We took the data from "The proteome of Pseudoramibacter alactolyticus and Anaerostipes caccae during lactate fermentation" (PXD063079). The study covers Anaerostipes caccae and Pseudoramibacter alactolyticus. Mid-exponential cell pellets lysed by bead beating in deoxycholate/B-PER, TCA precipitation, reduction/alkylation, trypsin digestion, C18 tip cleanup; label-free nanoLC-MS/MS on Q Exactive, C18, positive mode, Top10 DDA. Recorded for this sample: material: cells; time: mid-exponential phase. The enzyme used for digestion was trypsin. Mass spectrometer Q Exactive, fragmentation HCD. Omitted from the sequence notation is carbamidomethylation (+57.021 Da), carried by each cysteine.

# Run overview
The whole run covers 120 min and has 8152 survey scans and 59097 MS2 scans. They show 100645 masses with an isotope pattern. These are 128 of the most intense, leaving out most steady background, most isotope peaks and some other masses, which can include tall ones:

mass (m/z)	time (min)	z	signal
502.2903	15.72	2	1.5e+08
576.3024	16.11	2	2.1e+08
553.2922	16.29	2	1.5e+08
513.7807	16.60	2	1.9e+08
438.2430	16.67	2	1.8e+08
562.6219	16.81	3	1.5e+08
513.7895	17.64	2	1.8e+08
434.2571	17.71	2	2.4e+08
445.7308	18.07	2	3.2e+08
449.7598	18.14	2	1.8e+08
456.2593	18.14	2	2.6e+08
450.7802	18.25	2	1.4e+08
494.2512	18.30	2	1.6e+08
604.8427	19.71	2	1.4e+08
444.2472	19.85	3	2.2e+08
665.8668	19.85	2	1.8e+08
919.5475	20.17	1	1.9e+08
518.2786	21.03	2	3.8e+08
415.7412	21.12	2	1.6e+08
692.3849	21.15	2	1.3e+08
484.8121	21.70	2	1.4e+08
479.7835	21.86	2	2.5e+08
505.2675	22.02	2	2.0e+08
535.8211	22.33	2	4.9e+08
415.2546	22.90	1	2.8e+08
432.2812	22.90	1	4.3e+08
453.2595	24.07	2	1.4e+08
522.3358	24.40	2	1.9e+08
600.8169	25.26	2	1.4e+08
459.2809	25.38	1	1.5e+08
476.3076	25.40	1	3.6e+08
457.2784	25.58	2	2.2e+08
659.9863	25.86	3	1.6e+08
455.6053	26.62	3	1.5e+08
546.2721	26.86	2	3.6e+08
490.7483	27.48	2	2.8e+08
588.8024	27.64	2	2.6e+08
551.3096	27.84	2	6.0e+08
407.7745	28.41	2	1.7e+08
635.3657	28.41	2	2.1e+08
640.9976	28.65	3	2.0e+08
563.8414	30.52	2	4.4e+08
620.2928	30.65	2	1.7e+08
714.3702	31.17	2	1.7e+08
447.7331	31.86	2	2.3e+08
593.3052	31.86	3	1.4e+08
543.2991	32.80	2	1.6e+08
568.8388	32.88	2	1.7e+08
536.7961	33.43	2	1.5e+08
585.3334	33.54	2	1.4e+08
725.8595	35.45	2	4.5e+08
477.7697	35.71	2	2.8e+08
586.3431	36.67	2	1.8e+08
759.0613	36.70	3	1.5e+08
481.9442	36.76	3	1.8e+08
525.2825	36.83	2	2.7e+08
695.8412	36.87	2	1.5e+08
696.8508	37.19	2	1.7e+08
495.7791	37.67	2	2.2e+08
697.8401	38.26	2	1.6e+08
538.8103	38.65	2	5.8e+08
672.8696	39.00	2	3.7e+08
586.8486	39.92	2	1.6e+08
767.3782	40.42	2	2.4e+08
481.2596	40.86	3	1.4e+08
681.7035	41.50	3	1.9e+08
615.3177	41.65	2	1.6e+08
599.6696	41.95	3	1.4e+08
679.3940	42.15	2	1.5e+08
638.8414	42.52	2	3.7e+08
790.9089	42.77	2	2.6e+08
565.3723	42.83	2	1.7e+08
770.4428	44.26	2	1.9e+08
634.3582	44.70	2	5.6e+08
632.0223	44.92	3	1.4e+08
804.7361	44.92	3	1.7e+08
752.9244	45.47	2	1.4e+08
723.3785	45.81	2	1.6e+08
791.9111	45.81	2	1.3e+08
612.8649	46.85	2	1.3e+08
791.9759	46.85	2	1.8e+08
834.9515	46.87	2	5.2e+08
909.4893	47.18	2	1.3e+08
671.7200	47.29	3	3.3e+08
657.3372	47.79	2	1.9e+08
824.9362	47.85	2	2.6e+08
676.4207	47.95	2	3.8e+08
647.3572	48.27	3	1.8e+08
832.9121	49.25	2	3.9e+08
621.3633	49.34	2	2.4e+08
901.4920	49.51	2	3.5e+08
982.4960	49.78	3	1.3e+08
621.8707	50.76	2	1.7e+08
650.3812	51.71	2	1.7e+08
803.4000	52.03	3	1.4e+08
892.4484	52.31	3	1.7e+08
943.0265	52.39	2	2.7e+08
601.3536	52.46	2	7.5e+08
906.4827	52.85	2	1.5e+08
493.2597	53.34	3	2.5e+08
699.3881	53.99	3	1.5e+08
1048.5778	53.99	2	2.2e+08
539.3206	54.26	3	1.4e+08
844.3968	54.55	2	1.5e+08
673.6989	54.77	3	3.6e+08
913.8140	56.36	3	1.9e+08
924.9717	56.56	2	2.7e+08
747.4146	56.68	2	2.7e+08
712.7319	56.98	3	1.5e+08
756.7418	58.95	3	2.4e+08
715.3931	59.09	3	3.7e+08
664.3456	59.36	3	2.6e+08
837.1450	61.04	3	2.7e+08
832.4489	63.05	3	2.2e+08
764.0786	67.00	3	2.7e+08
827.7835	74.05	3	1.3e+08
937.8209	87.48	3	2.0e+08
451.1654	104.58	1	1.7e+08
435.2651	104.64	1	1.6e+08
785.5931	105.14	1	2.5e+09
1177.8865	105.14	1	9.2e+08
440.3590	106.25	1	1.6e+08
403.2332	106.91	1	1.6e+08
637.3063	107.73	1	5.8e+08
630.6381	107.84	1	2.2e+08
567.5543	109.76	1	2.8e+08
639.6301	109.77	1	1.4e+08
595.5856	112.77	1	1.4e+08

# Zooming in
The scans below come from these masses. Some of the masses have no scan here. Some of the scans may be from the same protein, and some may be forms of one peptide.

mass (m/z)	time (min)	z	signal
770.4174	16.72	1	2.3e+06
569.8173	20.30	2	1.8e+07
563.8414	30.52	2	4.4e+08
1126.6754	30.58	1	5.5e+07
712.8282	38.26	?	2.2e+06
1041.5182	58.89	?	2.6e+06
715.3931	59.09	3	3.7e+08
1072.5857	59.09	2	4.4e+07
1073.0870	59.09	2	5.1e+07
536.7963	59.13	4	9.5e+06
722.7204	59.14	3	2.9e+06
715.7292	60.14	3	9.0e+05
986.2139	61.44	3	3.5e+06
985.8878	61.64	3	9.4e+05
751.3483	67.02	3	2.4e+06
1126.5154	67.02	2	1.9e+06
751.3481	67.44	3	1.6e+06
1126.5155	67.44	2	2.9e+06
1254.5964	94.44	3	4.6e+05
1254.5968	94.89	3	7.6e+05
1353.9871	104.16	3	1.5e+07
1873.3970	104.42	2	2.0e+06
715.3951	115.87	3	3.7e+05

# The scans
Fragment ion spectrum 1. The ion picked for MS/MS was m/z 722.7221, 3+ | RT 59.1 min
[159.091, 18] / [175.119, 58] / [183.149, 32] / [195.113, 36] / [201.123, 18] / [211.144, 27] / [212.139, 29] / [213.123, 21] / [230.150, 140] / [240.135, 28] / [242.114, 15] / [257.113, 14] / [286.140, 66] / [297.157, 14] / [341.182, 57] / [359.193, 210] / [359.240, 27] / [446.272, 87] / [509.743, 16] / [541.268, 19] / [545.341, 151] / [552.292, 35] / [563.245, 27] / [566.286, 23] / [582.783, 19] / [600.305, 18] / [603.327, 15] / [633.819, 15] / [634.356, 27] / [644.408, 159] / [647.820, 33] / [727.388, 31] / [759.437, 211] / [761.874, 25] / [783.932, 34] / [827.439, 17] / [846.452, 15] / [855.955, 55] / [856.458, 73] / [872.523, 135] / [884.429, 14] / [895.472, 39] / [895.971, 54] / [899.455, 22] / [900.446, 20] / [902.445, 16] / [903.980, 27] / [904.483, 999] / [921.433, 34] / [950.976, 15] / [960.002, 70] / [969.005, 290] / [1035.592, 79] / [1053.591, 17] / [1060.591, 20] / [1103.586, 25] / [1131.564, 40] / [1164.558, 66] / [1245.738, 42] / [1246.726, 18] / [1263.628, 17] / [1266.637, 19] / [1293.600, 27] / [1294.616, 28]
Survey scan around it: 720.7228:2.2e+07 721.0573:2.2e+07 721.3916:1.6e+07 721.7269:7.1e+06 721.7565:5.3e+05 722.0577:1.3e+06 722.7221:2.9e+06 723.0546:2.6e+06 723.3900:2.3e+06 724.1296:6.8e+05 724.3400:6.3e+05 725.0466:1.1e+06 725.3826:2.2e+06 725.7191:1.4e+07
Candidates, best first:
#1 TKEPGSLGEPLYLDVVSALR + a sodium ion in place of a proton (+21.982 Da) (site open), 90%
From: Pyruvate:ferredoxin oxidoreductase (nifJ, B0MBA7, Anaerostipes caccae)
Fragment annotation:
[159.091, 18] (?) / [175.119, 58] (y1) / [183.149, 32] (int. PL-CO) / [195.113, 36] (?) / [201.123, 18] (int. SL) / [211.144, 27] (int. PL) / [212.139, 29] (b2-H2O) / [213.123, 21] (b2-NH3) / [230.150, 140] (b2) / [240.135, 28] (?) / [242.114, 15] (int. PGS) / [257.113, 14] (?) / [286.140, 66] (?) / [297.157, 14] (?) / [341.182, 57] (b3-H2O) / [359.193, 210] (b3) / [359.240, 27] (y3) / [446.272, 87] (y4) / [509.743, 16] (b10++) / [541.268, 19] (?) / [545.341, 151] (y5) / [552.292, 35] (?) / [563.245, 27] (int. PGSLGE[Cation:Na]) / [566.286, 23] (b11++) / [582.783, 19] (?) / [600.305, 18] (b6) / [603.327, 15] (y17+++) / [633.819, 15] (?) / [634.356, 27] (?) / [644.408, 159] (y6) / [647.820, 33] (b12++) / [727.388, 31] (y13++) / [759.437, 211] (y7) / [761.874, 25] (b14++) / [783.932, 34] (y14++) / [827.439, 17] (y15++) / [846.452, 15] (?) / [855.955, 55] (y16++) / [856.458, 73] (y16++ isotope) / [872.523, 135] (y8) / [884.429, 14] (?) / [895.472, 39] (y17-H2O++) / [895.971, 54] (y17-NH3++) / [899.455, 22] (?) / [900.446, 20] (?) / [902.445, 16] (?) / [903.980, 27] (?) / [904.483, 999] (y17++) / [921.433, 34] (b9) / [950.976, 15] (?) / [960.002, 70] (y18-H2O++) / [969.005, 290] (y18++) / [1035.592, 79] (y9) / [1053.591, 17] (?) / [1060.591, 20] (?) / [1103.586, 25] (?) / [1131.564, 40] (b11) / [1164.558, 66] (?) / [1245.738, 42] (?) / [1246.726, 18] (?) / [1263.628, 17] (?) / [1266.637, 19] (a12) / [1293.600, 27] (?) / [1294.616, 28] (b12)

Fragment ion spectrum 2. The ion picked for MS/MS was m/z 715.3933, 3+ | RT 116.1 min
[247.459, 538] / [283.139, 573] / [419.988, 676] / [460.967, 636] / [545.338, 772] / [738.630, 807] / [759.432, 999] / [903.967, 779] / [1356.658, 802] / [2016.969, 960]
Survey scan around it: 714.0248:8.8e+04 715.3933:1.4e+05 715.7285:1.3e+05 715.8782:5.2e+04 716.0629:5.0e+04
Candidates, best first:
#1 TKEPGSLGEPLYLDVVSALR, 60%
From: Pyruvate:ferredoxin oxidoreductase (nifJ, B0MBA7, Anaerostipes caccae), if the peptide is right
Fragment annotation:
[247.459, 538] (?) / [283.139, 573] (?) / [419.988, 676] (?) / [460.967, 636] (?) / [545.338, 772] (y5) / [738.630, 807] (?) / [759.432, 999] (y7) / [903.967, 779] (?) / [1356.658, 802] (?) / [2016.969, 960] (?)

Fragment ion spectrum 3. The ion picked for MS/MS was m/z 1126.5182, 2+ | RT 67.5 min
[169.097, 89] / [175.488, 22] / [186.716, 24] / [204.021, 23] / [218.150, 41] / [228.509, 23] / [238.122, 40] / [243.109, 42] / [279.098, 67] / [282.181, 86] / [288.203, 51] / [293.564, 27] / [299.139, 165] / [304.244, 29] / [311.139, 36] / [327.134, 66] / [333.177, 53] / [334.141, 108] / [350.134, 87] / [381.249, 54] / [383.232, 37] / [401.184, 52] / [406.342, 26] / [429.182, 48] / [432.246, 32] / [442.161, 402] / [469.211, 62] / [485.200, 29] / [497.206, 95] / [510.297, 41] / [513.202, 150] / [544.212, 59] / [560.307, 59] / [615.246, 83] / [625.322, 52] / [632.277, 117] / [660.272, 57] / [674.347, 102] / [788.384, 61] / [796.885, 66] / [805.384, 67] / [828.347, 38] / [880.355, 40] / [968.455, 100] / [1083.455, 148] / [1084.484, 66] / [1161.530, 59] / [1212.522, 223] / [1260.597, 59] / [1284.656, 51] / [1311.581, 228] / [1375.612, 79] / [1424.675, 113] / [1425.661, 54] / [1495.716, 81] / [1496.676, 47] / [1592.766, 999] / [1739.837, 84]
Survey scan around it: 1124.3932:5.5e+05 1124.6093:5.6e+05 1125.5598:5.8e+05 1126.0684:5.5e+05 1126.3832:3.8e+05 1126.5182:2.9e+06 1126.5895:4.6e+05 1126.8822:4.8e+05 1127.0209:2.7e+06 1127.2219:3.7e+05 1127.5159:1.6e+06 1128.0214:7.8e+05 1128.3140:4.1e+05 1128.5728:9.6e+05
Candidates, best first:
#1 YYDAFPAIVEDYMNQVN[Deamidated]AK, 99%
From: Pyruvate:ferredoxin oxidoreductase (nifJ, B0MBA7, Anaerostipes caccae)
Fragment annotation:
[169.097, 89] (int. PA) / [175.488, 22] (?) / [186.716, 24] (?) / [204.021, 23] (?) / [218.150, 41] (y2) / [228.509, 23] (?) / [238.122, 40] (?) / [243.109, 42] (int. NQ) / [279.098, 67] (int. YD) / [282.181, 86] (int. PAI) / [288.203, 51] (?) / [293.564, 27] (?) / [299.139, 165] (a2) / [304.244, 29] (?) / [311.139, 36] (?) / [327.134, 66] (b2) / [333.177, 53] (y3) / [334.141, 108] (int. DAF) / [350.134, 87] (int. YDA) / [381.249, 54] (int. PAIV) / [383.232, 37] (?) / [401.184, 52] (?) / [406.342, 26] (?) / [429.182, 48] (?) / [432.246, 32] (y4) / [442.161, 402] (b3) / [469.211, 62] (?) / [485.200, 29] (a4) / [497.206, 95] (int. YDAF) / [510.297, 41] (int. PAIVE) / [513.202, 150] (b4) / [544.212, 59] (?) / [560.307, 59] (y5) / [615.246, 83] (?) / [625.322, 52] (int. PAIVED) / [632.277, 117] (a5) / [660.272, 57] (b5) / [674.347, 102] (y6) / [788.384, 61] (?) / [796.885, 66] (y14++) / [805.384, 67] (y7) / [828.347, 38] (?) / [880.355, 40] (?) / [968.455, 100] (y8) / [1083.455, 148] (?) / [1084.484, 66] (?) / [1161.530, 59] (?) / [1212.522, 223] (y10) / [1260.597, 59] (?) / [1284.656, 51] (?) / [1311.581, 228] (y11) / [1375.612, 79] (?) / [1424.675, 113] (y12) / [1425.661, 54] (?) / [1495.716, 81] (y13) / [1496.676, 47] (?) / [1592.766, 999] (y14) / [1739.837, 84] (y15)

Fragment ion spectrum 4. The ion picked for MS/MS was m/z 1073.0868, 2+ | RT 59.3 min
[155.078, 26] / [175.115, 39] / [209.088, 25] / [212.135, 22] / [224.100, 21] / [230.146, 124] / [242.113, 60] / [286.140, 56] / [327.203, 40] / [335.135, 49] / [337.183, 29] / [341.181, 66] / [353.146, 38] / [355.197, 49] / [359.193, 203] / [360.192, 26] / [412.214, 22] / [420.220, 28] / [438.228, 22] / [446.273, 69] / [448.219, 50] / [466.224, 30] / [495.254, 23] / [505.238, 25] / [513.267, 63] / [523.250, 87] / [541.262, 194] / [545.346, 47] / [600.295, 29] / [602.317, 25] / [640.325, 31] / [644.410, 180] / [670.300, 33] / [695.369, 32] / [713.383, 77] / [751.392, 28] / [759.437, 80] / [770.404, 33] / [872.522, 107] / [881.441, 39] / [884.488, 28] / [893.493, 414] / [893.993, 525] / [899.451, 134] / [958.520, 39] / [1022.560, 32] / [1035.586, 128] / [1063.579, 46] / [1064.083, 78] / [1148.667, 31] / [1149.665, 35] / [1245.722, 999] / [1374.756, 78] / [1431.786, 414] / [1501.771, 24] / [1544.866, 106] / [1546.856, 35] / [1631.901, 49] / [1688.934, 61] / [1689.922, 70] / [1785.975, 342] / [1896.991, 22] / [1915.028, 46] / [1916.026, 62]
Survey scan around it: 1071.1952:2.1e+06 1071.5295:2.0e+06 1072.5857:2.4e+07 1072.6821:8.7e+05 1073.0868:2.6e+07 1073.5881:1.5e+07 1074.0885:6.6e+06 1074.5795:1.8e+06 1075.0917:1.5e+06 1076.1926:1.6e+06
Candidates, best first:
#1 TKEPGSLGEPLYLDVVSALR picked at isotope +1, 99%
From: Pyruvate:ferredoxin oxidoreductase (nifJ, B0MBA7, Anaerostipes caccae)
Fragment annotation:
[155.078, 26] (?) / [175.115, 39] (?) / [209.088, 25] (?) / [212.135, 22] (?) / [224.100, 21] (?) / [230.146, 124] (?) / [242.113, 60] (int. PGS) / [286.140, 56] (?) / [327.203, 40] (?) / [335.135, 49] (?) / [337.183, 29] (?) / [341.181, 66] (b3-H2O) / [353.146, 38] (?) / [355.197, 49] (int. KEP) / [359.193, 203] (b3) / [360.192, 26] (?) / [412.214, 22] (?) / [420.220, 28] (?) / [438.228, 22] (?) / [446.273, 69] (y4) / [448.219, 50] (?) / [466.224, 30] (?) / [495.254, 23] (b5-H2O) / [505.238, 25] (?) / [513.267, 63] (b5) / [523.250, 87] (?) / [541.262, 194] (int. PGSLGE) / [545.346, 47] (y5) / [600.295, 29] (b6) / [602.317, 25] (int. PLYLD) / [640.325, 31] (?) / [644.410, 180] (y6) / [670.300, 33] (?) / [695.369, 32] (b7-H2O) / [713.383, 77] (b7) / [751.392, 28] (?) / [759.437, 80] (y7) / [770.404, 33] (b8) / [872.522, 107] (y8) / [881.441, 39] (b9-H2O) / [884.488, 28] (y17-H2O++) / [893.493, 414] (y17++) / [893.993, 525] (y17++ isotope) / [899.451, 134] (b9) / [958.520, 39] (?) / [1022.560, 32] (?) / [1035.586, 128] (y9) / [1063.579, 46] (prec-H2O++) / [1064.083, 78] (prec-H2O++ isotope) / [1148.667, 31] (y10) / [1149.665, 35] (y10 isotope) / [1245.722, 999] (y11) / [1374.756, 78] (y12) / [1431.786, 414] (y13) / [1501.771, 24] (?) / [1544.866, 106] (y14) / [1546.856, 35] (?) / [1631.901, 49] (y15) / [1688.934, 61] (y16) / [1689.922, 70] (?) / [1785.975, 342] (y17) / [1896.991, 22] (?) / [1915.028, 46] (y18) / [1916.026, 62] (y18 isotope)

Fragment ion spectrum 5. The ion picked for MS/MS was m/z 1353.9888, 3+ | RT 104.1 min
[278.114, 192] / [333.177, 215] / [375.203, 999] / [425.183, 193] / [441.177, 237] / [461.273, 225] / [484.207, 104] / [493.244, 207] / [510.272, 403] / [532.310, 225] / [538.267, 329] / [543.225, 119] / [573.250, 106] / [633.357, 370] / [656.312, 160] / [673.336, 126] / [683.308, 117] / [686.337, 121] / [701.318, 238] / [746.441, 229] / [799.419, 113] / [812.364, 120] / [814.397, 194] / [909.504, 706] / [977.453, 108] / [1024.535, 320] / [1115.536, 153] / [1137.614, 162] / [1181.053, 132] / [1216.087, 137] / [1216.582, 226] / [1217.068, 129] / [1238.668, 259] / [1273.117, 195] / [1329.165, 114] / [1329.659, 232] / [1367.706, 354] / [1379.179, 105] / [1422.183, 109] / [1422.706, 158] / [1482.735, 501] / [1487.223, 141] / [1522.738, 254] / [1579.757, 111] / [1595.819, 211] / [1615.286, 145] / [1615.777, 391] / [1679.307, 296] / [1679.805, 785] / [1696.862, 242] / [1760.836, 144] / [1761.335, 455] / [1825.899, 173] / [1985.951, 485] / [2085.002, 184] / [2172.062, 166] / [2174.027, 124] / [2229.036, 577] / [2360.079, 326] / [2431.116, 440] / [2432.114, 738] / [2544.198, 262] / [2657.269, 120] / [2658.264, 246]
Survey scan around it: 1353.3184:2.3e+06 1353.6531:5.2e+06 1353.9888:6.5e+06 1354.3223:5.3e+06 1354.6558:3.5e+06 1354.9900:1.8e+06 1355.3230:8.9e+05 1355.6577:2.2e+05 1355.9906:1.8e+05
Candidates, best first:
#1 LFNYYGAADAESVIIAMGSVCETIDETIDYLTAKGEK picked at isotope +2, 99%
From: Pyruvate:ferredoxin oxidoreductase (nifJ, B0MBA7, Anaerostipes caccae)
Fragment annotation:
[278.114, 192] (int. NY) / [333.177, 215] (y3) / [375.203, 999] (b3) / [425.183, 193] (int. FNY) / [441.177, 237] (int. NYY) / [461.273, 225] (y4) / [484.207, 104] (?) / [493.244, 207] (?) / [510.272, 403] (a4) / [532.310, 225] (y5) / [538.267, 329] (b4) / [543.225, 119] (?) / [573.250, 106] (?) / [633.357, 370] (y6) / [656.312, 160] (?) / [673.336, 126] (a5) / [683.308, 117] (b5-H2O) / [686.337, 121] (?) / [701.318, 238] (b5) / [746.441, 229] (y7) / [799.419, 113] (?) / [812.364, 120] (b7-NH3) / [814.397, 194] (?) / [909.504, 706] (y8) / [977.453, 108] (?) / [1024.535, 320] (y9) / [1115.536, 153] (?) / [1137.614, 162] (y10) / [1181.053, 132] (?) / [1216.087, 137] (y22++) / [1216.582, 226] (y22++ isotope) / [1217.068, 129] (?) / [1238.668, 259] (y11) / [1273.117, 195] (?) / [1329.165, 114] (y24++) / [1329.659, 232] (y24++ isotope) / [1367.706, 354] (y12) / [1379.179, 105] (?) / [1422.183, 109] (y26++) / [1422.706, 158] (?) / [1482.735, 501] (y13) / [1487.223, 141] (?) / [1522.738, 254] (?) / [1579.757, 111] (y29++) / [1595.819, 211] (y14) / [1615.286, 145] (y30++) / [1615.777, 391] (y30++ isotope) / [1679.307, 296] (y32++) / [1679.805, 785] (y32++ isotope) / [1696.862, 242] (y15) / [1760.836, 144] (y33++) / [1761.335, 455] (y33++ isotope) / [1825.899, 173] (y16) / [1985.951, 485] (y17) / [2085.002, 184] (y18) / [2172.062, 166] (y19) / [2174.027, 124] (?) / [2229.036, 577] (y20) / [2360.079, 326] (y21) / [2431.116, 440] (y22) / [2432.114, 738] (y22 isotope) / [2544.198, 262] (y23) / [2657.269, 120] (y24) / [2658.264, 246] (y24 isotope)

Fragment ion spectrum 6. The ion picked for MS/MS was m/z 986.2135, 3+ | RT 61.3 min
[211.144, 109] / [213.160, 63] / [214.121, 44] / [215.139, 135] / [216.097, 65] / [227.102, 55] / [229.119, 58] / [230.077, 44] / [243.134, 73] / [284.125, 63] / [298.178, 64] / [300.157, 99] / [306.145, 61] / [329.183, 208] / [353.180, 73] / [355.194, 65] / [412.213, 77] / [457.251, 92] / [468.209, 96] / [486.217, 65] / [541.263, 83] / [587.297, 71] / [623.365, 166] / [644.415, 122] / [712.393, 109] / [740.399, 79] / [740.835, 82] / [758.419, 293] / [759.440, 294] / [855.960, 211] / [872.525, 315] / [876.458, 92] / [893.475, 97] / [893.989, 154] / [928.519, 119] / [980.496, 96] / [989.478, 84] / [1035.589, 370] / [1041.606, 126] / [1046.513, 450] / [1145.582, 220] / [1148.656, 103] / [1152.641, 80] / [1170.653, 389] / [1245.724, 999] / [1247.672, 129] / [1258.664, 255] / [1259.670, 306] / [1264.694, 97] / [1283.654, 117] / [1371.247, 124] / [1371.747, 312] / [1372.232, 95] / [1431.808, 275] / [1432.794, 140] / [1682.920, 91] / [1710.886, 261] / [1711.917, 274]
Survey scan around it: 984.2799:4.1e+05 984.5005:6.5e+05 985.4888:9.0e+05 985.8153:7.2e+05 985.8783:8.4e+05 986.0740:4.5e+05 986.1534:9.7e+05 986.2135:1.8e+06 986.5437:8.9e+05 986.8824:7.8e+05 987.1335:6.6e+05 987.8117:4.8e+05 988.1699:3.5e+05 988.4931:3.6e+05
Candidates, best first:
#1 TINVLDRTKEPGSLGEPLYLDVVSALR picked at isotope +1, 99%
From: Pyruvate:ferredoxin oxidoreductase (nifJ, B0MBA7, Anaerostipes caccae)
Fragment annotation:
[211.144, 109] (int. PL) / [213.160, 63] (int. VL) / [214.121, 44] (int. NV) / [215.139, 135] (b2) / [216.097, 65] (?) / [227.102, 55] (int. EP) / [229.119, 58] (int. LD) / [230.077, 44] (?) / [243.134, 73] (?) / [284.125, 63] (int. EPG) / [298.178, 64] (?) / [300.157, 99] (int. LGE) / [306.145, 61] (?) / [329.183, 208] (b3) / [353.180, 73] (?) / [355.194, 65] (?) / [412.213, 77] (?) / [457.251, 92] (?) / [468.209, 96] (?) / [486.217, 65] (?) / [541.263, 83] (int. PGSLGE) / [587.297, 71] (?) / [623.365, 166] (y11++) / [644.415, 122] (y6) / [712.393, 109] (?) / [740.399, 79] (?) / [740.835, 82] (?) / [758.419, 293] (?) / [759.440, 294] (y7) / [855.960, 211] (b16++) / [872.525, 315] (y8) / [876.458, 92] (?) / [893.475, 97] (?) / [893.989, 154] (?) / [928.519, 119] (?) / [980.496, 96] (?) / [989.478, 84] (?) / [1035.589, 370] (y9) / [1041.606, 126] (b9) / [1046.513, 450] (?) / [1145.582, 220] (?) / [1148.656, 103] (y10) / [1152.641, 80] (b10-H2O) / [1170.653, 389] (b10) / [1245.724, 999] (y11) / [1247.672, 129] (?) / [1258.664, 255] (?) / [1259.670, 306] (?) / [1264.694, 97] (y23++) / [1283.654, 117] (?) / [1371.247, 124] (y25++) / [1371.747, 312] (y25++ isotope) / [1372.232, 95] (?) / [1431.808, 275] (y13) / [1432.794, 140] (?) / [1682.920, 91] (a16) / [1710.886, 261] (b16) / [1711.917, 274] (?)

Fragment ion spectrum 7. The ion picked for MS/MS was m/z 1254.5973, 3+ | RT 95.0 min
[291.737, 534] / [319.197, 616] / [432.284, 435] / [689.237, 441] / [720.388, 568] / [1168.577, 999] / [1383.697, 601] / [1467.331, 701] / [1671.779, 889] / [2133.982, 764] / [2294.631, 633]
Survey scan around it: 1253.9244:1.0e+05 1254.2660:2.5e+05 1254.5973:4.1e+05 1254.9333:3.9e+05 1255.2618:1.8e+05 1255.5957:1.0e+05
Candidates, best first:
#1 LFNYYGAADAESVIIAM[Oxidation]GSVCETIDETIDYLTAK picked at isotope +2, 55%
#2 LFN[Deamidated]YYGAADAESVIIAM[Oxidation]GSVCETIDETIDYLTAK picked at isotope +1, 5%
From: Pyruvate:ferredoxin oxidoreductase (nifJ, B0MBA7, Anaerostipes caccae), if the peptide is right
Fragment annotation, taking the likeliest candidate:
[291.737, 534] (?) / [319.197, 616] (y3) / [432.284, 435] (y4) / [689.237, 441] (?) / [720.388, 568] (?) / [1168.577, 999] (y10) / [1383.697, 601] (?) / [1467.331, 701] (?) / [1671.779, 889] (y14) / [2133.982, 764] (?) / [2294.631, 633] (?)

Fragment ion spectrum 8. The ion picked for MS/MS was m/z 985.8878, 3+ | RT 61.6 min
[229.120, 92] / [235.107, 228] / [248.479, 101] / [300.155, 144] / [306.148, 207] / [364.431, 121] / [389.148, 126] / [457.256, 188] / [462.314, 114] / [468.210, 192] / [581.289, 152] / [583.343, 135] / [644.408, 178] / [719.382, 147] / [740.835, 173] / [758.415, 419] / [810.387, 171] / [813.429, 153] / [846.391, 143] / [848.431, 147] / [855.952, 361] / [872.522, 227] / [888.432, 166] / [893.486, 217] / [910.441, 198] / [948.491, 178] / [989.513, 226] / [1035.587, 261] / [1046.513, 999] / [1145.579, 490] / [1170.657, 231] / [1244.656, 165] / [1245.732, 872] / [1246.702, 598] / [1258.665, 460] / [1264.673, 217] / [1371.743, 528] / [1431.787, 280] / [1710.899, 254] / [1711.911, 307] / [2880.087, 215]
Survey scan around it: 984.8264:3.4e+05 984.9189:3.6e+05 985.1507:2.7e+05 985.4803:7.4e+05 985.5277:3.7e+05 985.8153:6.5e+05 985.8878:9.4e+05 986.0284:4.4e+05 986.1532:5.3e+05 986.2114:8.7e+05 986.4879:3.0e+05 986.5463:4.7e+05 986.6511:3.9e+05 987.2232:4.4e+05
Relative to scan 1, this peptide measures about 789.50 Da heavier. Shared peaks include scan 1's y6, y8 and y9. Moved by the same mass: that scan's b9 to 1710.899 (b16 here).
Candidates, best first:
#1 TINVLDRTKEPGSLGEPLYLDVVSALR, 90%
From: Pyruvate:ferredoxin oxidoreductase (nifJ, B0MBA7, Anaerostipes caccae)
Fragment annotation:
[229.120, 92] (?) / [235.107, 228] (?) / [248.479, 101] (?) / [300.155, 144] (int. LGE) / [306.148, 207] (?) / [364.431, 121] (?) / [389.148, 126] (?) / [457.256, 188] (b8++) / [462.314, 114] (?) / [468.210, 192] (?) / [581.289, 152] (?) / [583.343, 135] (?) / [644.408, 178] (y6) / [719.382, 147] (?) / [740.835, 173] (?) / [758.415, 419] (?) / [810.387, 171] (?) / [813.429, 153] (?) / [846.391, 143] (?) / [848.431, 147] (?) / [855.952, 361] (b16++) / [872.522, 227] (y8) / [888.432, 166] (?) / [893.486, 217] (y17++) / [910.441, 198] (?) / [948.491, 178] (?) / [989.513, 226] (?) / [1035.587, 261] (y9) / [1046.513, 999] (?) / [1145.579, 490] (?) / [1170.657, 231] (b10) / [1244.656, 165] (?) / [1245.732, 872] (y11) / [1246.702, 598] (?) / [1258.665, 460] (?) / [1264.673, 217] (y23++) / [1371.743, 528] (?) / [1431.787, 280] (y13) / [1710.899, 254] (b16) / [1711.911, 307] (b16 isotope) / [2880.087, 215] (?)

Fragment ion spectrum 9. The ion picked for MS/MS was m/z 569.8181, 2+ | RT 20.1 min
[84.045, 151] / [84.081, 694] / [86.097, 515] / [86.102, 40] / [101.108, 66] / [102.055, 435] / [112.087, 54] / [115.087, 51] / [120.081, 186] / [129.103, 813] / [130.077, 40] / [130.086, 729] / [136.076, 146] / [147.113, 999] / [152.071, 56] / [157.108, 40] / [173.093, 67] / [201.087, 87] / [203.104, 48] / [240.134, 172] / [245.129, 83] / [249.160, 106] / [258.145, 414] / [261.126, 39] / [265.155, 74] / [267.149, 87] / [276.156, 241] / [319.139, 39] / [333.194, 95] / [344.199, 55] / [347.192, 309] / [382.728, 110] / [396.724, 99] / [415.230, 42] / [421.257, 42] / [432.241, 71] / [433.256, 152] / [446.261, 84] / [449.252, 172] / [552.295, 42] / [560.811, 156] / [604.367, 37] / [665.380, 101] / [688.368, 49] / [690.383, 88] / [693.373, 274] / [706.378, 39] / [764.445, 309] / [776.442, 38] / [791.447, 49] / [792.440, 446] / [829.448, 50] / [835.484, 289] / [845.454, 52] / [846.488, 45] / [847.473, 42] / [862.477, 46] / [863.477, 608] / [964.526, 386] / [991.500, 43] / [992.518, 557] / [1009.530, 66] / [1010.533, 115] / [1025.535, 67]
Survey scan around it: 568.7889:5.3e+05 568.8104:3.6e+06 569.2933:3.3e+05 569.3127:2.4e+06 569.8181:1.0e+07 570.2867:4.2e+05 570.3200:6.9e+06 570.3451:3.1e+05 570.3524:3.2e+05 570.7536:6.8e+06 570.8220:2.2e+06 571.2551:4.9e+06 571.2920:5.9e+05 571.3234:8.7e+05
Candidates, best first:
#1 LYRP[Oxidation]FVAEK, 70%
From: Pyruvate:ferredoxin oxidoreductase (nifJ, B0MBA7, Anaerostipes caccae), if the peptide is right
Fragment annotation:
[84.045, 151] (imm E-H2O) / [84.081, 694] (imm K-NH3) / [86.097, 515] (imm L/I) / [86.102, 40] (?) / [101.108, 66] (imm K) / [102.055, 435] (imm E) / [112.087, 54] (imm R-NH3) / [115.087, 51] (?) / [120.081, 186] (imm F) / [129.103, 813] (y1-H2O) / [130.077, 40] (?) / [130.086, 729] (y1-NH3) / [136.076, 146] (imm Y) / [147.113, 999] (y1) / [152.071, 56] (?) / [157.108, 40] (?) / [173.093, 67] (int. AE-CO) / [201.087, 87] (int. AE) / [203.104, 48] (?) / [240.134, 172] (?) / [245.129, 83] (?) / [249.160, 106] (a2) / [258.145, 414] (y2-H2O) / [261.126, 39] (int. P[Oxidation]F) / [265.155, 74] (?) / [267.149, 87] (?) / [276.156, 241] (y2) / [319.139, 39] (?) / [333.194, 95] (?) / [344.199, 55] (?) / [347.192, 309] (y3) / [382.728, 110] (?) / [396.724, 99] (b6++) / [415.230, 42] (?) / [421.257, 42] (?) / [432.241, 71] (b7++) / [433.256, 152] (b3) / [446.261, 84] (y4) / [449.252, 172] (?) / [552.295, 42] (?) / [560.811, 156] (prec-H2O++) / [604.367, 37] (?) / [665.380, 101] (a5) / [688.368, 49] (y6-H2O) / [690.383, 88] (?) / [693.373, 274] (b5) / [706.378, 39] (y6) / [764.445, 309] (a6) / [776.442, 38] (?) / [791.447, 49] (?) / [792.440, 446] (b6) / [829.448, 50] (?) / [835.484, 289] (a7) / [845.454, 52] (?) / [846.488, 45] (?) / [847.473, 42] (?) / [862.477, 46] (y7) / [863.477, 608] (b7) / [964.526, 386] (a8) / [991.500, 43] (?) / [992.518, 557] (b8) / [1009.530, 66] (?) / [1010.533, 115] (?) / [1025.535, 67] (y8)

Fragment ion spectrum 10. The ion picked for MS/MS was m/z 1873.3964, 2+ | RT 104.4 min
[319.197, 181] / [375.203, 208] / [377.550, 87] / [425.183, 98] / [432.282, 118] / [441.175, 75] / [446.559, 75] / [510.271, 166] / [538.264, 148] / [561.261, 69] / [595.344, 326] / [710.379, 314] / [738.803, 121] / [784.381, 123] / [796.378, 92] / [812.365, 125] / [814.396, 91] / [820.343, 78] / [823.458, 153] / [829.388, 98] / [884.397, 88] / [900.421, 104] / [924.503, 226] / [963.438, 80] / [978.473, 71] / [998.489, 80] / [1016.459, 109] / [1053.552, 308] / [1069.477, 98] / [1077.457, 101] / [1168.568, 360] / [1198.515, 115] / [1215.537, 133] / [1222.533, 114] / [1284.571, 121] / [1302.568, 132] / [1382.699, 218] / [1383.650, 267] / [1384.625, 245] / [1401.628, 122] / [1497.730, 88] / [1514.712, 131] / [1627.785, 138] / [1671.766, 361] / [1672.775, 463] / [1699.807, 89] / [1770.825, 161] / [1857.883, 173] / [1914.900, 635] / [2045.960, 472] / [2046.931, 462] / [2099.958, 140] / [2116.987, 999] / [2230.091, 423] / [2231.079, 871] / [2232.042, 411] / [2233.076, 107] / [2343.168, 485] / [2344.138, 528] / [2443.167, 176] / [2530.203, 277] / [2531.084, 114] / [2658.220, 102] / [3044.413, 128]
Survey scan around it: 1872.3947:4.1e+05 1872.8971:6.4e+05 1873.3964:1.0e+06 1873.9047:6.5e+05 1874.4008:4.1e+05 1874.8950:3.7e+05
Candidates, best first:
#1 LFNYYGAADAESVIIAMGSVCETIDETIDYLTAK picked at isotope +2, 99%
From: Pyruvate:ferredoxin oxidoreductase (nifJ, B0MBA7, Anaerostipes caccae)
Fragment annotation:
[319.197, 181] (y3) / [375.203, 208] (b3) / [377.550, 87] (?) / [425.183, 98] (int. FNY) / [432.282, 118] (y4) / [441.175, 75] (int. NYY) / [446.559, 75] (?) / [510.271, 166] (a4) / [538.264, 148] (b4) / [561.261, 69] (?) / [595.344, 326] (y5) / [710.379, 314] (y6) / [738.803, 121] (?) / [784.381, 123] (?) / [796.378, 92] (?) / [812.365, 125] (b7-NH3) / [814.396, 91] (?) / [820.343, 78] (?) / [823.458, 153] (y7) / [829.388, 98] (b7) / [884.397, 88] (?) / [900.421, 104] (b8) / [924.503, 226] (y8) / [963.438, 80] (?) / [978.473, 71] (?) / [998.489, 80] (?) / [1016.459, 109] (?) / [1053.552, 308] (y9) / [1069.477, 98] (b10-NH3) / [1077.457, 101] (?) / [1168.568, 360] (y10) / [1198.515, 115] (b11-NH3) / [1215.537, 133] (b11) / [1222.533, 114] (?) / [1284.571, 121] (b12-H2O) / [1302.568, 132] (b12) / [1382.699, 218] (y12) / [1383.650, 267] (?) / [1384.625, 245] (b13-NH3) / [1401.628, 122] (b13) / [1497.730, 88] (?) / [1514.712, 131] (b14) / [1627.785, 138] (b15) / [1671.766, 361] (y14) / [1672.775, 463] (y14 isotope) / [1699.807, 89] (?) / [1770.825, 161] (y15) / [1857.883, 173] (y16) / [1914.900, 635] (y17) / [2045.960, 472] (y18) / [2046.931, 462] (?) / [2099.958, 140] (y19-NH3) / [2116.987, 999] (y19) / [2230.091, 423] (y20) / [2231.079, 871] (y20 isotope) / [2232.042, 411] (?) / [2233.076, 107] (?) / [2343.168, 485] (y21) / [2344.138, 528] (?) / [2443.167, 176] (?) / [2530.203, 277] (?) / [2531.084, 114] (?) / [2658.220, 102] (?) / [3044.413, 128] (?)

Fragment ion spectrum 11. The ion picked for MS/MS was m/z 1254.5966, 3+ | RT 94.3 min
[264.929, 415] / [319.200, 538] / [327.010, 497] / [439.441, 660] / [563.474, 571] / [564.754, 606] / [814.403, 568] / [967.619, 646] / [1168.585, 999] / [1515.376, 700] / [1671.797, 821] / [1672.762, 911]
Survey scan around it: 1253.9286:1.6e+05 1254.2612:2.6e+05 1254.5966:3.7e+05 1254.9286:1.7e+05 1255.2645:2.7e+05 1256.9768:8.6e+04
Candidates, best first:
#1 LFNYYGAADAESVIIAM[Oxidation]GSVCETIDETIDYLTAK picked at isotope +2, 55%
From: Pyruvate:ferredoxin oxidoreductase (nifJ, B0MBA7, Anaerostipes caccae), if the peptide is right
Fragment annotation:
[264.929, 415] (?) / [319.200, 538] (y3) / [327.010, 497] (?) / [439.441, 660] (?) / [563.474, 571] (?) / [564.754, 606] (?) / [814.403, 568] (?) / [967.619, 646] (?) / [1168.585, 999] (y10) / [1515.376, 700] (?) / [1671.797, 821] (y14) / [1672.762, 911] (?)

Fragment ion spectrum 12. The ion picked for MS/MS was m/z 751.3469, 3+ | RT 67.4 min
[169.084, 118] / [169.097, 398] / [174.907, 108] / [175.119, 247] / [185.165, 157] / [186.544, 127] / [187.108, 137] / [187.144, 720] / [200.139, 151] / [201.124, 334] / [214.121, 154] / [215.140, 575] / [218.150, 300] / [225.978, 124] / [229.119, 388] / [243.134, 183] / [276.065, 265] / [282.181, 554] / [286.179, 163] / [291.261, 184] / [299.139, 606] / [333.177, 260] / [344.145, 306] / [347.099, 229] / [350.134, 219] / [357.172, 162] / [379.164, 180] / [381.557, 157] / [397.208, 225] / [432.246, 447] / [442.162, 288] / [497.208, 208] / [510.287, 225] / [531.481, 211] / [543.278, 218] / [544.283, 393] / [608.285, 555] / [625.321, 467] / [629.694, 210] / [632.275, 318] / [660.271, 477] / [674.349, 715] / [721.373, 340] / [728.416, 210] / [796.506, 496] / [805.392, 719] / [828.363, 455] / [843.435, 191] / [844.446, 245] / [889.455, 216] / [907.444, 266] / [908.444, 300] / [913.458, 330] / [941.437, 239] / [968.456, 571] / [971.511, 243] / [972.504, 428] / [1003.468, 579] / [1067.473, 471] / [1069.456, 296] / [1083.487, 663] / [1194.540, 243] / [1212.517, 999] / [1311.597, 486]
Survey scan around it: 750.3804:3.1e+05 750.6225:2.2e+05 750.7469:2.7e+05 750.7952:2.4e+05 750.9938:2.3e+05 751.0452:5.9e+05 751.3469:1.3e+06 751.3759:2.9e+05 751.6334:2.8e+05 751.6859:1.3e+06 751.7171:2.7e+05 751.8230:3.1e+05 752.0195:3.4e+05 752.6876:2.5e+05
The same neutral mass as scan 3, at another charge and at about the same time. The peaks in common include scan 3's y2, y3, y4, y6, y7, y8, y10 and y11.
Candidates, best first:
#1 YYDAFPAIVEDYMNQVN[Deamidated]AK, 99%
From: Pyruvate:ferredoxin oxidoreductase (nifJ, B0MBA7, Anaerostipes caccae)
Fragment annotation:
[169.084, 118] (?) / [169.097, 398] (?) / [174.907, 108] (?) / [175.119, 247] (?) / [185.165, 157] (?) / [186.544, 127] (?) / [187.108, 137] (?) / [187.144, 720] (?) / [200.139, 151] (y2-H2O) / [201.124, 334] (y2-NH3) / [214.121, 154] (?) / [215.140, 575] (?) / [218.150, 300] (y2) / [225.978, 124] (?) / [229.119, 388] (?) / [243.134, 183] (?) / [276.065, 265] (?) / [282.181, 554] (int. PAI) / [286.179, 163] (?) / [291.261, 184] (?) / [299.139, 606] (a2) / [333.177, 260] (y3) / [344.145, 306] (int. VED) / [347.099, 229] (?) / [350.134, 219] (int. YDA) / [357.172, 162] (?) / [379.164, 180] (?) / [381.557, 157] (?) / [397.208, 225] (?) / [432.246, 447] (y4) / [442.162, 288] (b3) / [497.208, 208] (int. YDAF) / [510.287, 225] (?) / [531.481, 211] (?) / [543.278, 218] (y5-NH3) / [544.283, 393] (?) / [608.285, 555] (?) / [625.321, 467] (int. PAIVED) / [629.694, 210] (?) / [632.275, 318] (a5) / [660.271, 477] (b5) / [674.349, 715] (y6) / [721.373, 340] (?) / [728.416, 210] (?) / [796.506, 496] (?) / [805.392, 719] (y7) / [828.363, 455] (b7) / [843.435, 191] (?) / [844.446, 245] (?) / [889.455, 216] (?) / [907.444, 266] (?) / [908.444, 300] (?) / [913.458, 330] (?) / [941.437, 239] (b8) / [968.456, 571] (y8) / [971.511, 243] (?) / [972.504, 428] (?) / [1003.468, 579] (?) / [1067.473, 471] (?) / [1069.456, 296] (?) / [1083.487, 663] (y9) / [1194.540, 243] (?) / [1212.517, 999] (y10) / [1311.597, 486] (y11)

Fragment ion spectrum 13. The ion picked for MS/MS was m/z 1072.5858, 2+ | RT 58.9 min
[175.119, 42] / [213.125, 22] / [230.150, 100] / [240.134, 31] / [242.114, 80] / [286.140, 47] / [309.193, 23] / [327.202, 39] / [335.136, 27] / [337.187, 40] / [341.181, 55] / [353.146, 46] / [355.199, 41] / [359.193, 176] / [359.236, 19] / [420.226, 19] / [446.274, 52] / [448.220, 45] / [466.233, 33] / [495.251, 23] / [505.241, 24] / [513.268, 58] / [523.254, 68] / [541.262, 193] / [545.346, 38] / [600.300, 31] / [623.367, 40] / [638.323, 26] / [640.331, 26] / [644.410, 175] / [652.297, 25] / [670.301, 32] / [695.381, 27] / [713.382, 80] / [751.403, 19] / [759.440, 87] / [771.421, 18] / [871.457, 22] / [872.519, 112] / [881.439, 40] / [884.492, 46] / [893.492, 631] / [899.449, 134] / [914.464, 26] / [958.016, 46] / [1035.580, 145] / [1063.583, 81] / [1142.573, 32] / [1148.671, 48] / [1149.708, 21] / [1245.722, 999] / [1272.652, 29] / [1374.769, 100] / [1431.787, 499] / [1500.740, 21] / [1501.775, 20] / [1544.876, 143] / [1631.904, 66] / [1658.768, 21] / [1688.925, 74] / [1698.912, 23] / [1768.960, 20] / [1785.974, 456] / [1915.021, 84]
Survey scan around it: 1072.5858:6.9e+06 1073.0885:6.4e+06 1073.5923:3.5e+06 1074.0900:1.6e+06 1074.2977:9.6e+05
Relative to scan 1, this peptide measures about 21.99 Da lighter. Shared peaks include that scan's y1, y3, y4, y5, y6, y7, y8 and y9. Shifted by that mass, divided by the ion's charge: that scan's b9 to 899.449, b12 to 1272.652, y17++ to 893.492, y18++ to 958.016.
Candidates, best first:
#1 TKEPGSLGEPLYLDVVSALR, 99%
From: Pyruvate:ferredoxin oxidoreductase (nifJ, B0MBA7, Anaerostipes caccae)
Fragment annotation:
[175.119, 42] (y1) / [213.125, 22] (b2-NH3) / [230.150, 100] (b2) / [240.134, 31] (?) / [242.114, 80] (int. PGS) / [286.140, 47] (?) / [309.193, 23] (?) / [327.202, 39] (?) / [335.136, 27] (?) / [337.187, 40] (int. KEP-H2O) / [341.181, 55] (b3-H2O) / [353.146, 46] (?) / [355.199, 41] (int. KEP) / [359.193, 176] (b3) / [359.236, 19] (y3) / [420.226, 19] (?) / [446.274, 52] (y4) / [448.220, 45] (?) / [466.233, 33] (?) / [495.251, 23] (b5-H2O) / [505.241, 24] (?) / [513.268, 58] (b5) / [523.254, 68] (?) / [541.262, 193] (int. PGSLGE) / [545.346, 38] (y5) / [600.300, 31] (b6) / [623.367, 40] (y11++) / [638.323, 26] (?) / [640.331, 26] (?) / [644.410, 175] (y6) / [652.297, 25] (?) / [670.301, 32] (?) / [695.381, 27] (b7-H2O) / [713.382, 80] (b7) / [751.403, 19] (?) / [759.440, 87] (y7) / [771.421, 18] (?) / [871.457, 22] (a9) / [872.519, 112] (y8) / [881.439, 40] (b9-H2O) / [884.492, 46] (y17-H2O++) / [893.492, 631] (y17++) / [899.449, 134] (b9) / [914.464, 26] (?) / [958.016, 46] (y18++) / [1035.580, 145] (y9) / [1063.583, 81] (prec-H2O++) / [1142.573, 32] (?) / [1148.671, 48] (y10) / [1149.708, 21] (?) / [1245.722, 999] (y11) / [1272.652, 29] (b12) / [1374.769, 100] (y12) / [1431.787, 499] (y13) / [1500.740, 21] (?) / [1501.775, 20] (?) / [1544.876, 143] (y14) / [1631.904, 66] (y15) / [1658.768, 21] (?) / [1688.925, 74] (y16) / [1698.912, 23] (b16) / [1768.960, 20] (y17-NH3) / [1785.974, 456] (y17) / [1915.021, 84] (y18)

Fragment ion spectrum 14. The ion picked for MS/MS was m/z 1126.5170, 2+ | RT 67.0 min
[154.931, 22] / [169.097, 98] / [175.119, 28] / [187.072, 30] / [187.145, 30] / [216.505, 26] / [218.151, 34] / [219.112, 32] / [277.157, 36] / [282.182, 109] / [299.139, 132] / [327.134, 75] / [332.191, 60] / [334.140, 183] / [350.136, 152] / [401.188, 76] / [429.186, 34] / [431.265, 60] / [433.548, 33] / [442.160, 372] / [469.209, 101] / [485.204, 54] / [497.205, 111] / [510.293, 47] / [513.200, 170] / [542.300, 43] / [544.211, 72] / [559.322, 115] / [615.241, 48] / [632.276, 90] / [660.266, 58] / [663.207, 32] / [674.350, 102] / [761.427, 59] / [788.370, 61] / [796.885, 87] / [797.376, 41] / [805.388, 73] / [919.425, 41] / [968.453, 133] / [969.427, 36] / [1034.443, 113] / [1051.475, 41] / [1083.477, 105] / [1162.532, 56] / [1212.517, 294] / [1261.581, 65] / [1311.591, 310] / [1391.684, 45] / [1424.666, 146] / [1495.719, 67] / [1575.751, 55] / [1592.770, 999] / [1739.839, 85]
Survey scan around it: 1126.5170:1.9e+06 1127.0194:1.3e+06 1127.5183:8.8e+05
Same neutral mass as scan 12, at another charge and at about the same time. A modification may sit on another residue here, which would move the fragments between the two sites. The peaks in common include scan 12's b5, y2, y6, y7, y8, y9, y10 and y11.
Candidates, best first:
#1 YYDAFPAIVEDYMN[Deamidated]QVNAK, 98%
From: Pyruvate:ferredoxin oxidoreductase (nifJ, B0MBA7, Anaerostipes caccae)
Fragment annotation:
[154.931, 22] (?) / [169.097, 98] (int. PA) / [175.119, 28] (?) / [187.072, 30] (int. DA) / [187.145, 30] (?) / [216.505, 26] (?) / [218.151, 34] (y2) / [219.112, 32] (int. AF) / [277.157, 36] (?) / [282.182, 109] (int. PAI) / [299.139, 132] (a2) / [327.134, 75] (b2) / [332.191, 60] (y3) / [334.140, 183] (int. DAF) / [350.136, 152] (int. YDA) / [401.188, 76] (?) / [429.186, 34] (?) / [431.265, 60] (y4) / [433.548, 33] (?) / [442.160, 372] (b3) / [469.209, 101] (?) / [485.204, 54] (a4) / [497.205, 111] (int. YDAF) / [510.293, 47] (int. PAIVE) / [513.200, 170] (b4) / [542.300, 43] (y5-NH3) / [544.211, 72] (?) / [559.322, 115] (y5) / [615.241, 48] (?) / [632.276, 90] (a5) / [660.266, 58] (b5) / [663.207, 32] (?) / [674.350, 102] (y6) / [761.427, 59] (?) / [788.370, 61] (y7-NH3) / [796.885, 87] (y14++) / [797.376, 41] (?) / [805.388, 73] (y7) / [919.425, 41] (?) / [968.453, 133] (y8) / [969.427, 36] (?) / [1034.443, 113] (?) / [1051.475, 41] (?) / [1083.477, 105] (y9) / [1162.532, 56] (?) / [1212.517, 294] (y10) / [1261.581, 65] (?) / [1311.591, 310] (y11) / [1391.684, 45] (?) / [1424.666, 146] (y12) / [1495.719, 67] (y13) / [1575.751, 55] (y14-NH3) / [1592.770, 999] (y14) / [1739.839, 85] (y15)

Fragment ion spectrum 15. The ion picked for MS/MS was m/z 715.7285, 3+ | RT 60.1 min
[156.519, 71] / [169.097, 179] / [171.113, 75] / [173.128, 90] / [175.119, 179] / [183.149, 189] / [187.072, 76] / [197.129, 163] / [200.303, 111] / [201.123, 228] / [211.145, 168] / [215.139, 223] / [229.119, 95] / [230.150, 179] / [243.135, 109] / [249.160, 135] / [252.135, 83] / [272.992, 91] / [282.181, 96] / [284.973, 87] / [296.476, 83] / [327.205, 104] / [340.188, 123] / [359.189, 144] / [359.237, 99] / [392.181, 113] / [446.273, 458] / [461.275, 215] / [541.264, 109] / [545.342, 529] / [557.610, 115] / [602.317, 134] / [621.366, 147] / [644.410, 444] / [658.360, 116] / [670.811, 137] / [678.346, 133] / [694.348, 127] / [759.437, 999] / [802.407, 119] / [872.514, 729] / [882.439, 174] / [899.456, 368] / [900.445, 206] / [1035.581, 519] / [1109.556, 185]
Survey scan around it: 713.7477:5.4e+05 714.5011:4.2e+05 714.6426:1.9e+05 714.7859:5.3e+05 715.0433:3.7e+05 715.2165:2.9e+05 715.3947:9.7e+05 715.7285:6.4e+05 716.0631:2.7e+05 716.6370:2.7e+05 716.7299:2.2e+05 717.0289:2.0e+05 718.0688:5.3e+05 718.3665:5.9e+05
Candidates, best first:
#1 TKEPGSLGEPLYLDVVSALR picked at isotope +1, 99%
From: Pyruvate:ferredoxin oxidoreductase (nifJ, B0MBA7, Anaerostipes caccae)
Fragment annotation:
[156.519, 71] (?) / [169.097, 179] (?) / [171.113, 75] (int. LG) / [173.128, 90] (int. SL-CO) / [175.119, 179] (y1) / [183.149, 189] (int. PL-CO) / [187.072, 76] (int. GE) / [197.129, 163] (?) / [200.303, 111] (?) / [201.123, 228] (int. SL) / [211.145, 168] (int. PL) / [215.139, 223] (?) / [229.119, 95] (int. LD) / [230.150, 179] (b2) / [243.135, 109] (?) / [249.160, 135] (?) / [252.135, 83] (?) / [272.992, 91] (?) / [282.181, 96] (?) / [284.973, 87] (?) / [296.476, 83] (?) / [327.205, 104] (?) / [340.188, 123] (int. EPL) / [359.189, 144] (b3) / [359.237, 99] (y3) / [392.181, 113] (int. YLD) / [446.273, 458] (y4) / [461.275, 215] (?) / [541.264, 109] (int. PGSLGE) / [545.342, 529] (y5) / [557.610, 115] (?) / [602.317, 134] (int. PLYLD) / [621.366, 147] (?) / [644.410, 444] (y6) / [658.360, 116] (?) / [670.811, 137] (?) / [678.346, 133] (?) / [694.348, 127] (?) / [759.437, 999] (y7) / [802.407, 119] (?) / [872.514, 729] (y8) / [882.439, 174] (?) / [899.456, 368] (b9) / [900.445, 206] (?) / [1035.581, 519] (y9) / [1109.556, 185] (?)

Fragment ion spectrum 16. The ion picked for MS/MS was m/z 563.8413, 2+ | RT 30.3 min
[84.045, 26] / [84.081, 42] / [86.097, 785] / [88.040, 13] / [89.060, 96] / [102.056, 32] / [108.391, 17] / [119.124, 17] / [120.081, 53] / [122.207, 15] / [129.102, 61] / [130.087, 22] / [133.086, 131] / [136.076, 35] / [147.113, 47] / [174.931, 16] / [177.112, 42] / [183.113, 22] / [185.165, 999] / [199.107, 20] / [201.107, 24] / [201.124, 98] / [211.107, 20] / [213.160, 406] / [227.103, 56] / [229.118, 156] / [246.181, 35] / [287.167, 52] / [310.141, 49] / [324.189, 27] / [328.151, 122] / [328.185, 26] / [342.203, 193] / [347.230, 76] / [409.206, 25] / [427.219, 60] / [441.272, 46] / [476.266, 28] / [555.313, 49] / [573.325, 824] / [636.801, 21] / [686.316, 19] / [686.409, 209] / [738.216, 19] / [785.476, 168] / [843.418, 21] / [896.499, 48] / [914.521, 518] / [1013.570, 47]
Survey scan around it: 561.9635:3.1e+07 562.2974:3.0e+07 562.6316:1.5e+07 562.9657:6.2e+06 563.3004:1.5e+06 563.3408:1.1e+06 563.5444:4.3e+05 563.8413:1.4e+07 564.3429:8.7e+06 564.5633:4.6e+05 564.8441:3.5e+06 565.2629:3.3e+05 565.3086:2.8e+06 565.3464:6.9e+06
Candidates, best first:
#1 LVEVIPETVK, 99%
From: Pyruvate:ferredoxin oxidoreductase (nifJ, B0MBA7, Anaerostipes caccae)
Fragment annotation:
[84.045, 26] (imm E-H2O) / [84.081, 42] (imm K-NH3) / [86.097, 785] (imm L/I) / [88.040, 13] (?) / [89.060, 96] (?) / [102.056, 32] (imm E) / [108.391, 17] (?) / [119.124, 17] (?) / [120.081, 53] (?) / [122.207, 15] (?) / [129.102, 61] (y1-H2O) / [130.087, 22] (y1-NH3) / [133.086, 131] (?) / [136.076, 35] (?) / [147.113, 47] (y1) / [174.931, 16] (?) / [177.112, 42] (?) / [183.113, 22] (int. TV-H2O) / [185.165, 999] (a2) / [199.107, 20] (int. PE-CO) / [201.107, 24] (?) / [201.124, 98] (int. TV) / [211.107, 20] (int. VE-H2O) / [213.160, 406] (b2) / [227.103, 56] (int. PE) / [229.118, 156] (int. VE) / [246.181, 35] (y2) / [287.167, 52] (y5++) / [310.141, 49] (int. PET-H2O) / [324.189, 27] (b3-H2O) / [328.151, 122] (int. PET) / [328.185, 26] (int. VEV) / [342.203, 193] (b3) / [347.230, 76] (y3) / [409.206, 25] (?) / [427.219, 60] (int. PETV) / [441.272, 46] (b4) / [476.266, 28] (?) / [555.313, 49] (y5-H2O) / [573.325, 824] (y5) / [636.801, 21] (?) / [686.316, 19] (?) / [686.409, 209] (y6) / [738.216, 19] (?) / [785.476, 168] (y7) / [843.418, 21] (?) / [896.499, 48] (?) / [914.521, 518] (y8) / [1013.570, 47] (?)

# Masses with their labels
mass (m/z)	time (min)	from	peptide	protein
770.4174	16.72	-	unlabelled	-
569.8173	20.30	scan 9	LYRP[Oxidation]FVAEK (uncertain)	nifJ, if the peptide is right
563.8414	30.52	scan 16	LVEVIPETVK	nifJ
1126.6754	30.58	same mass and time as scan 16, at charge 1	LVEVIPETVK	nifJ
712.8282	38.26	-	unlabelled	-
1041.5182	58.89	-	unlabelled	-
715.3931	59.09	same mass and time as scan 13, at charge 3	TKEPGSLGEPLYLDVVSALR	nifJ
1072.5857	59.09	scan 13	TKEPGSLGEPLYLDVVSALR	nifJ
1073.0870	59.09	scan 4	TKEPGSLGEPLYLDVVSALR picked at isotope +1	nifJ
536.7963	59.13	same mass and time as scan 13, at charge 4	TKEPGSLGEPLYLDVVSALR	nifJ
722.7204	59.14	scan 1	TKEPGSLGEPLYLDVVSALR with a sodium ion in place of a proton (+21.982 Da) (unlocalised)	nifJ
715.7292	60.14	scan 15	TKEPGSLGEPLYLDVVSALR picked at isotope +1	nifJ
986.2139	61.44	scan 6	TINVLDRTKEPGSLGEPLYLDVVSALR picked at isotope +1	nifJ
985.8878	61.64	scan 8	TINVLDRTKEPGSLGEPLYLDVVSALR	nifJ
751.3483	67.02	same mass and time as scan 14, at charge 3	YYDAFPAIVEDYMN[Deamidated]QVNAK	nifJ
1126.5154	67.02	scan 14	YYDAFPAIVEDYMN[Deamidated]QVNAK	nifJ
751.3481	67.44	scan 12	YYDAFPAIVEDYMNQVN[Deamidated]AK	nifJ
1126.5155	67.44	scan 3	YYDAFPAIVEDYMNQVN[Deamidated]AK	nifJ
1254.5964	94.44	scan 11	LFNYYGAADAESVIIAM[Oxidation]GSVCETIDETIDYLTAK picked at isotope +2 (uncertain)	nifJ, if the peptide is right
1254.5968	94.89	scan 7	LFNYYGAADAESVIIAM[Oxidation]GSVCETIDETIDYLTAK picked at isotope +2 (uncertain)	nifJ, if the peptide is right
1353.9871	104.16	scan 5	LFNYYGAADAESVIIAMGSVCETIDETIDYLTAKGEK picked at isotope +2	nifJ
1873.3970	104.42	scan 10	LFNYYGAADAESVIIAMGSVCETIDETIDYLTAK picked at isotope +2	nifJ
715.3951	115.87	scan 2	TKEPGSLGEPLYLDVVSALR (uncertain)	nifJ, if the peptide is right

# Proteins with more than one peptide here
- Scans 1, 3, 4, 5, 6, 8, 10, 12, 13, 14, 15 and 16: 6 peptides of Pyruvate:ferredoxin oxidoreductase (nifJ, B0MBA7, Anaerostipes caccae). These scans cover residues 235-253, 260-296 and 313-349 of its 1174 residues. Scans 2, 7, 9 and 11 may belong here too.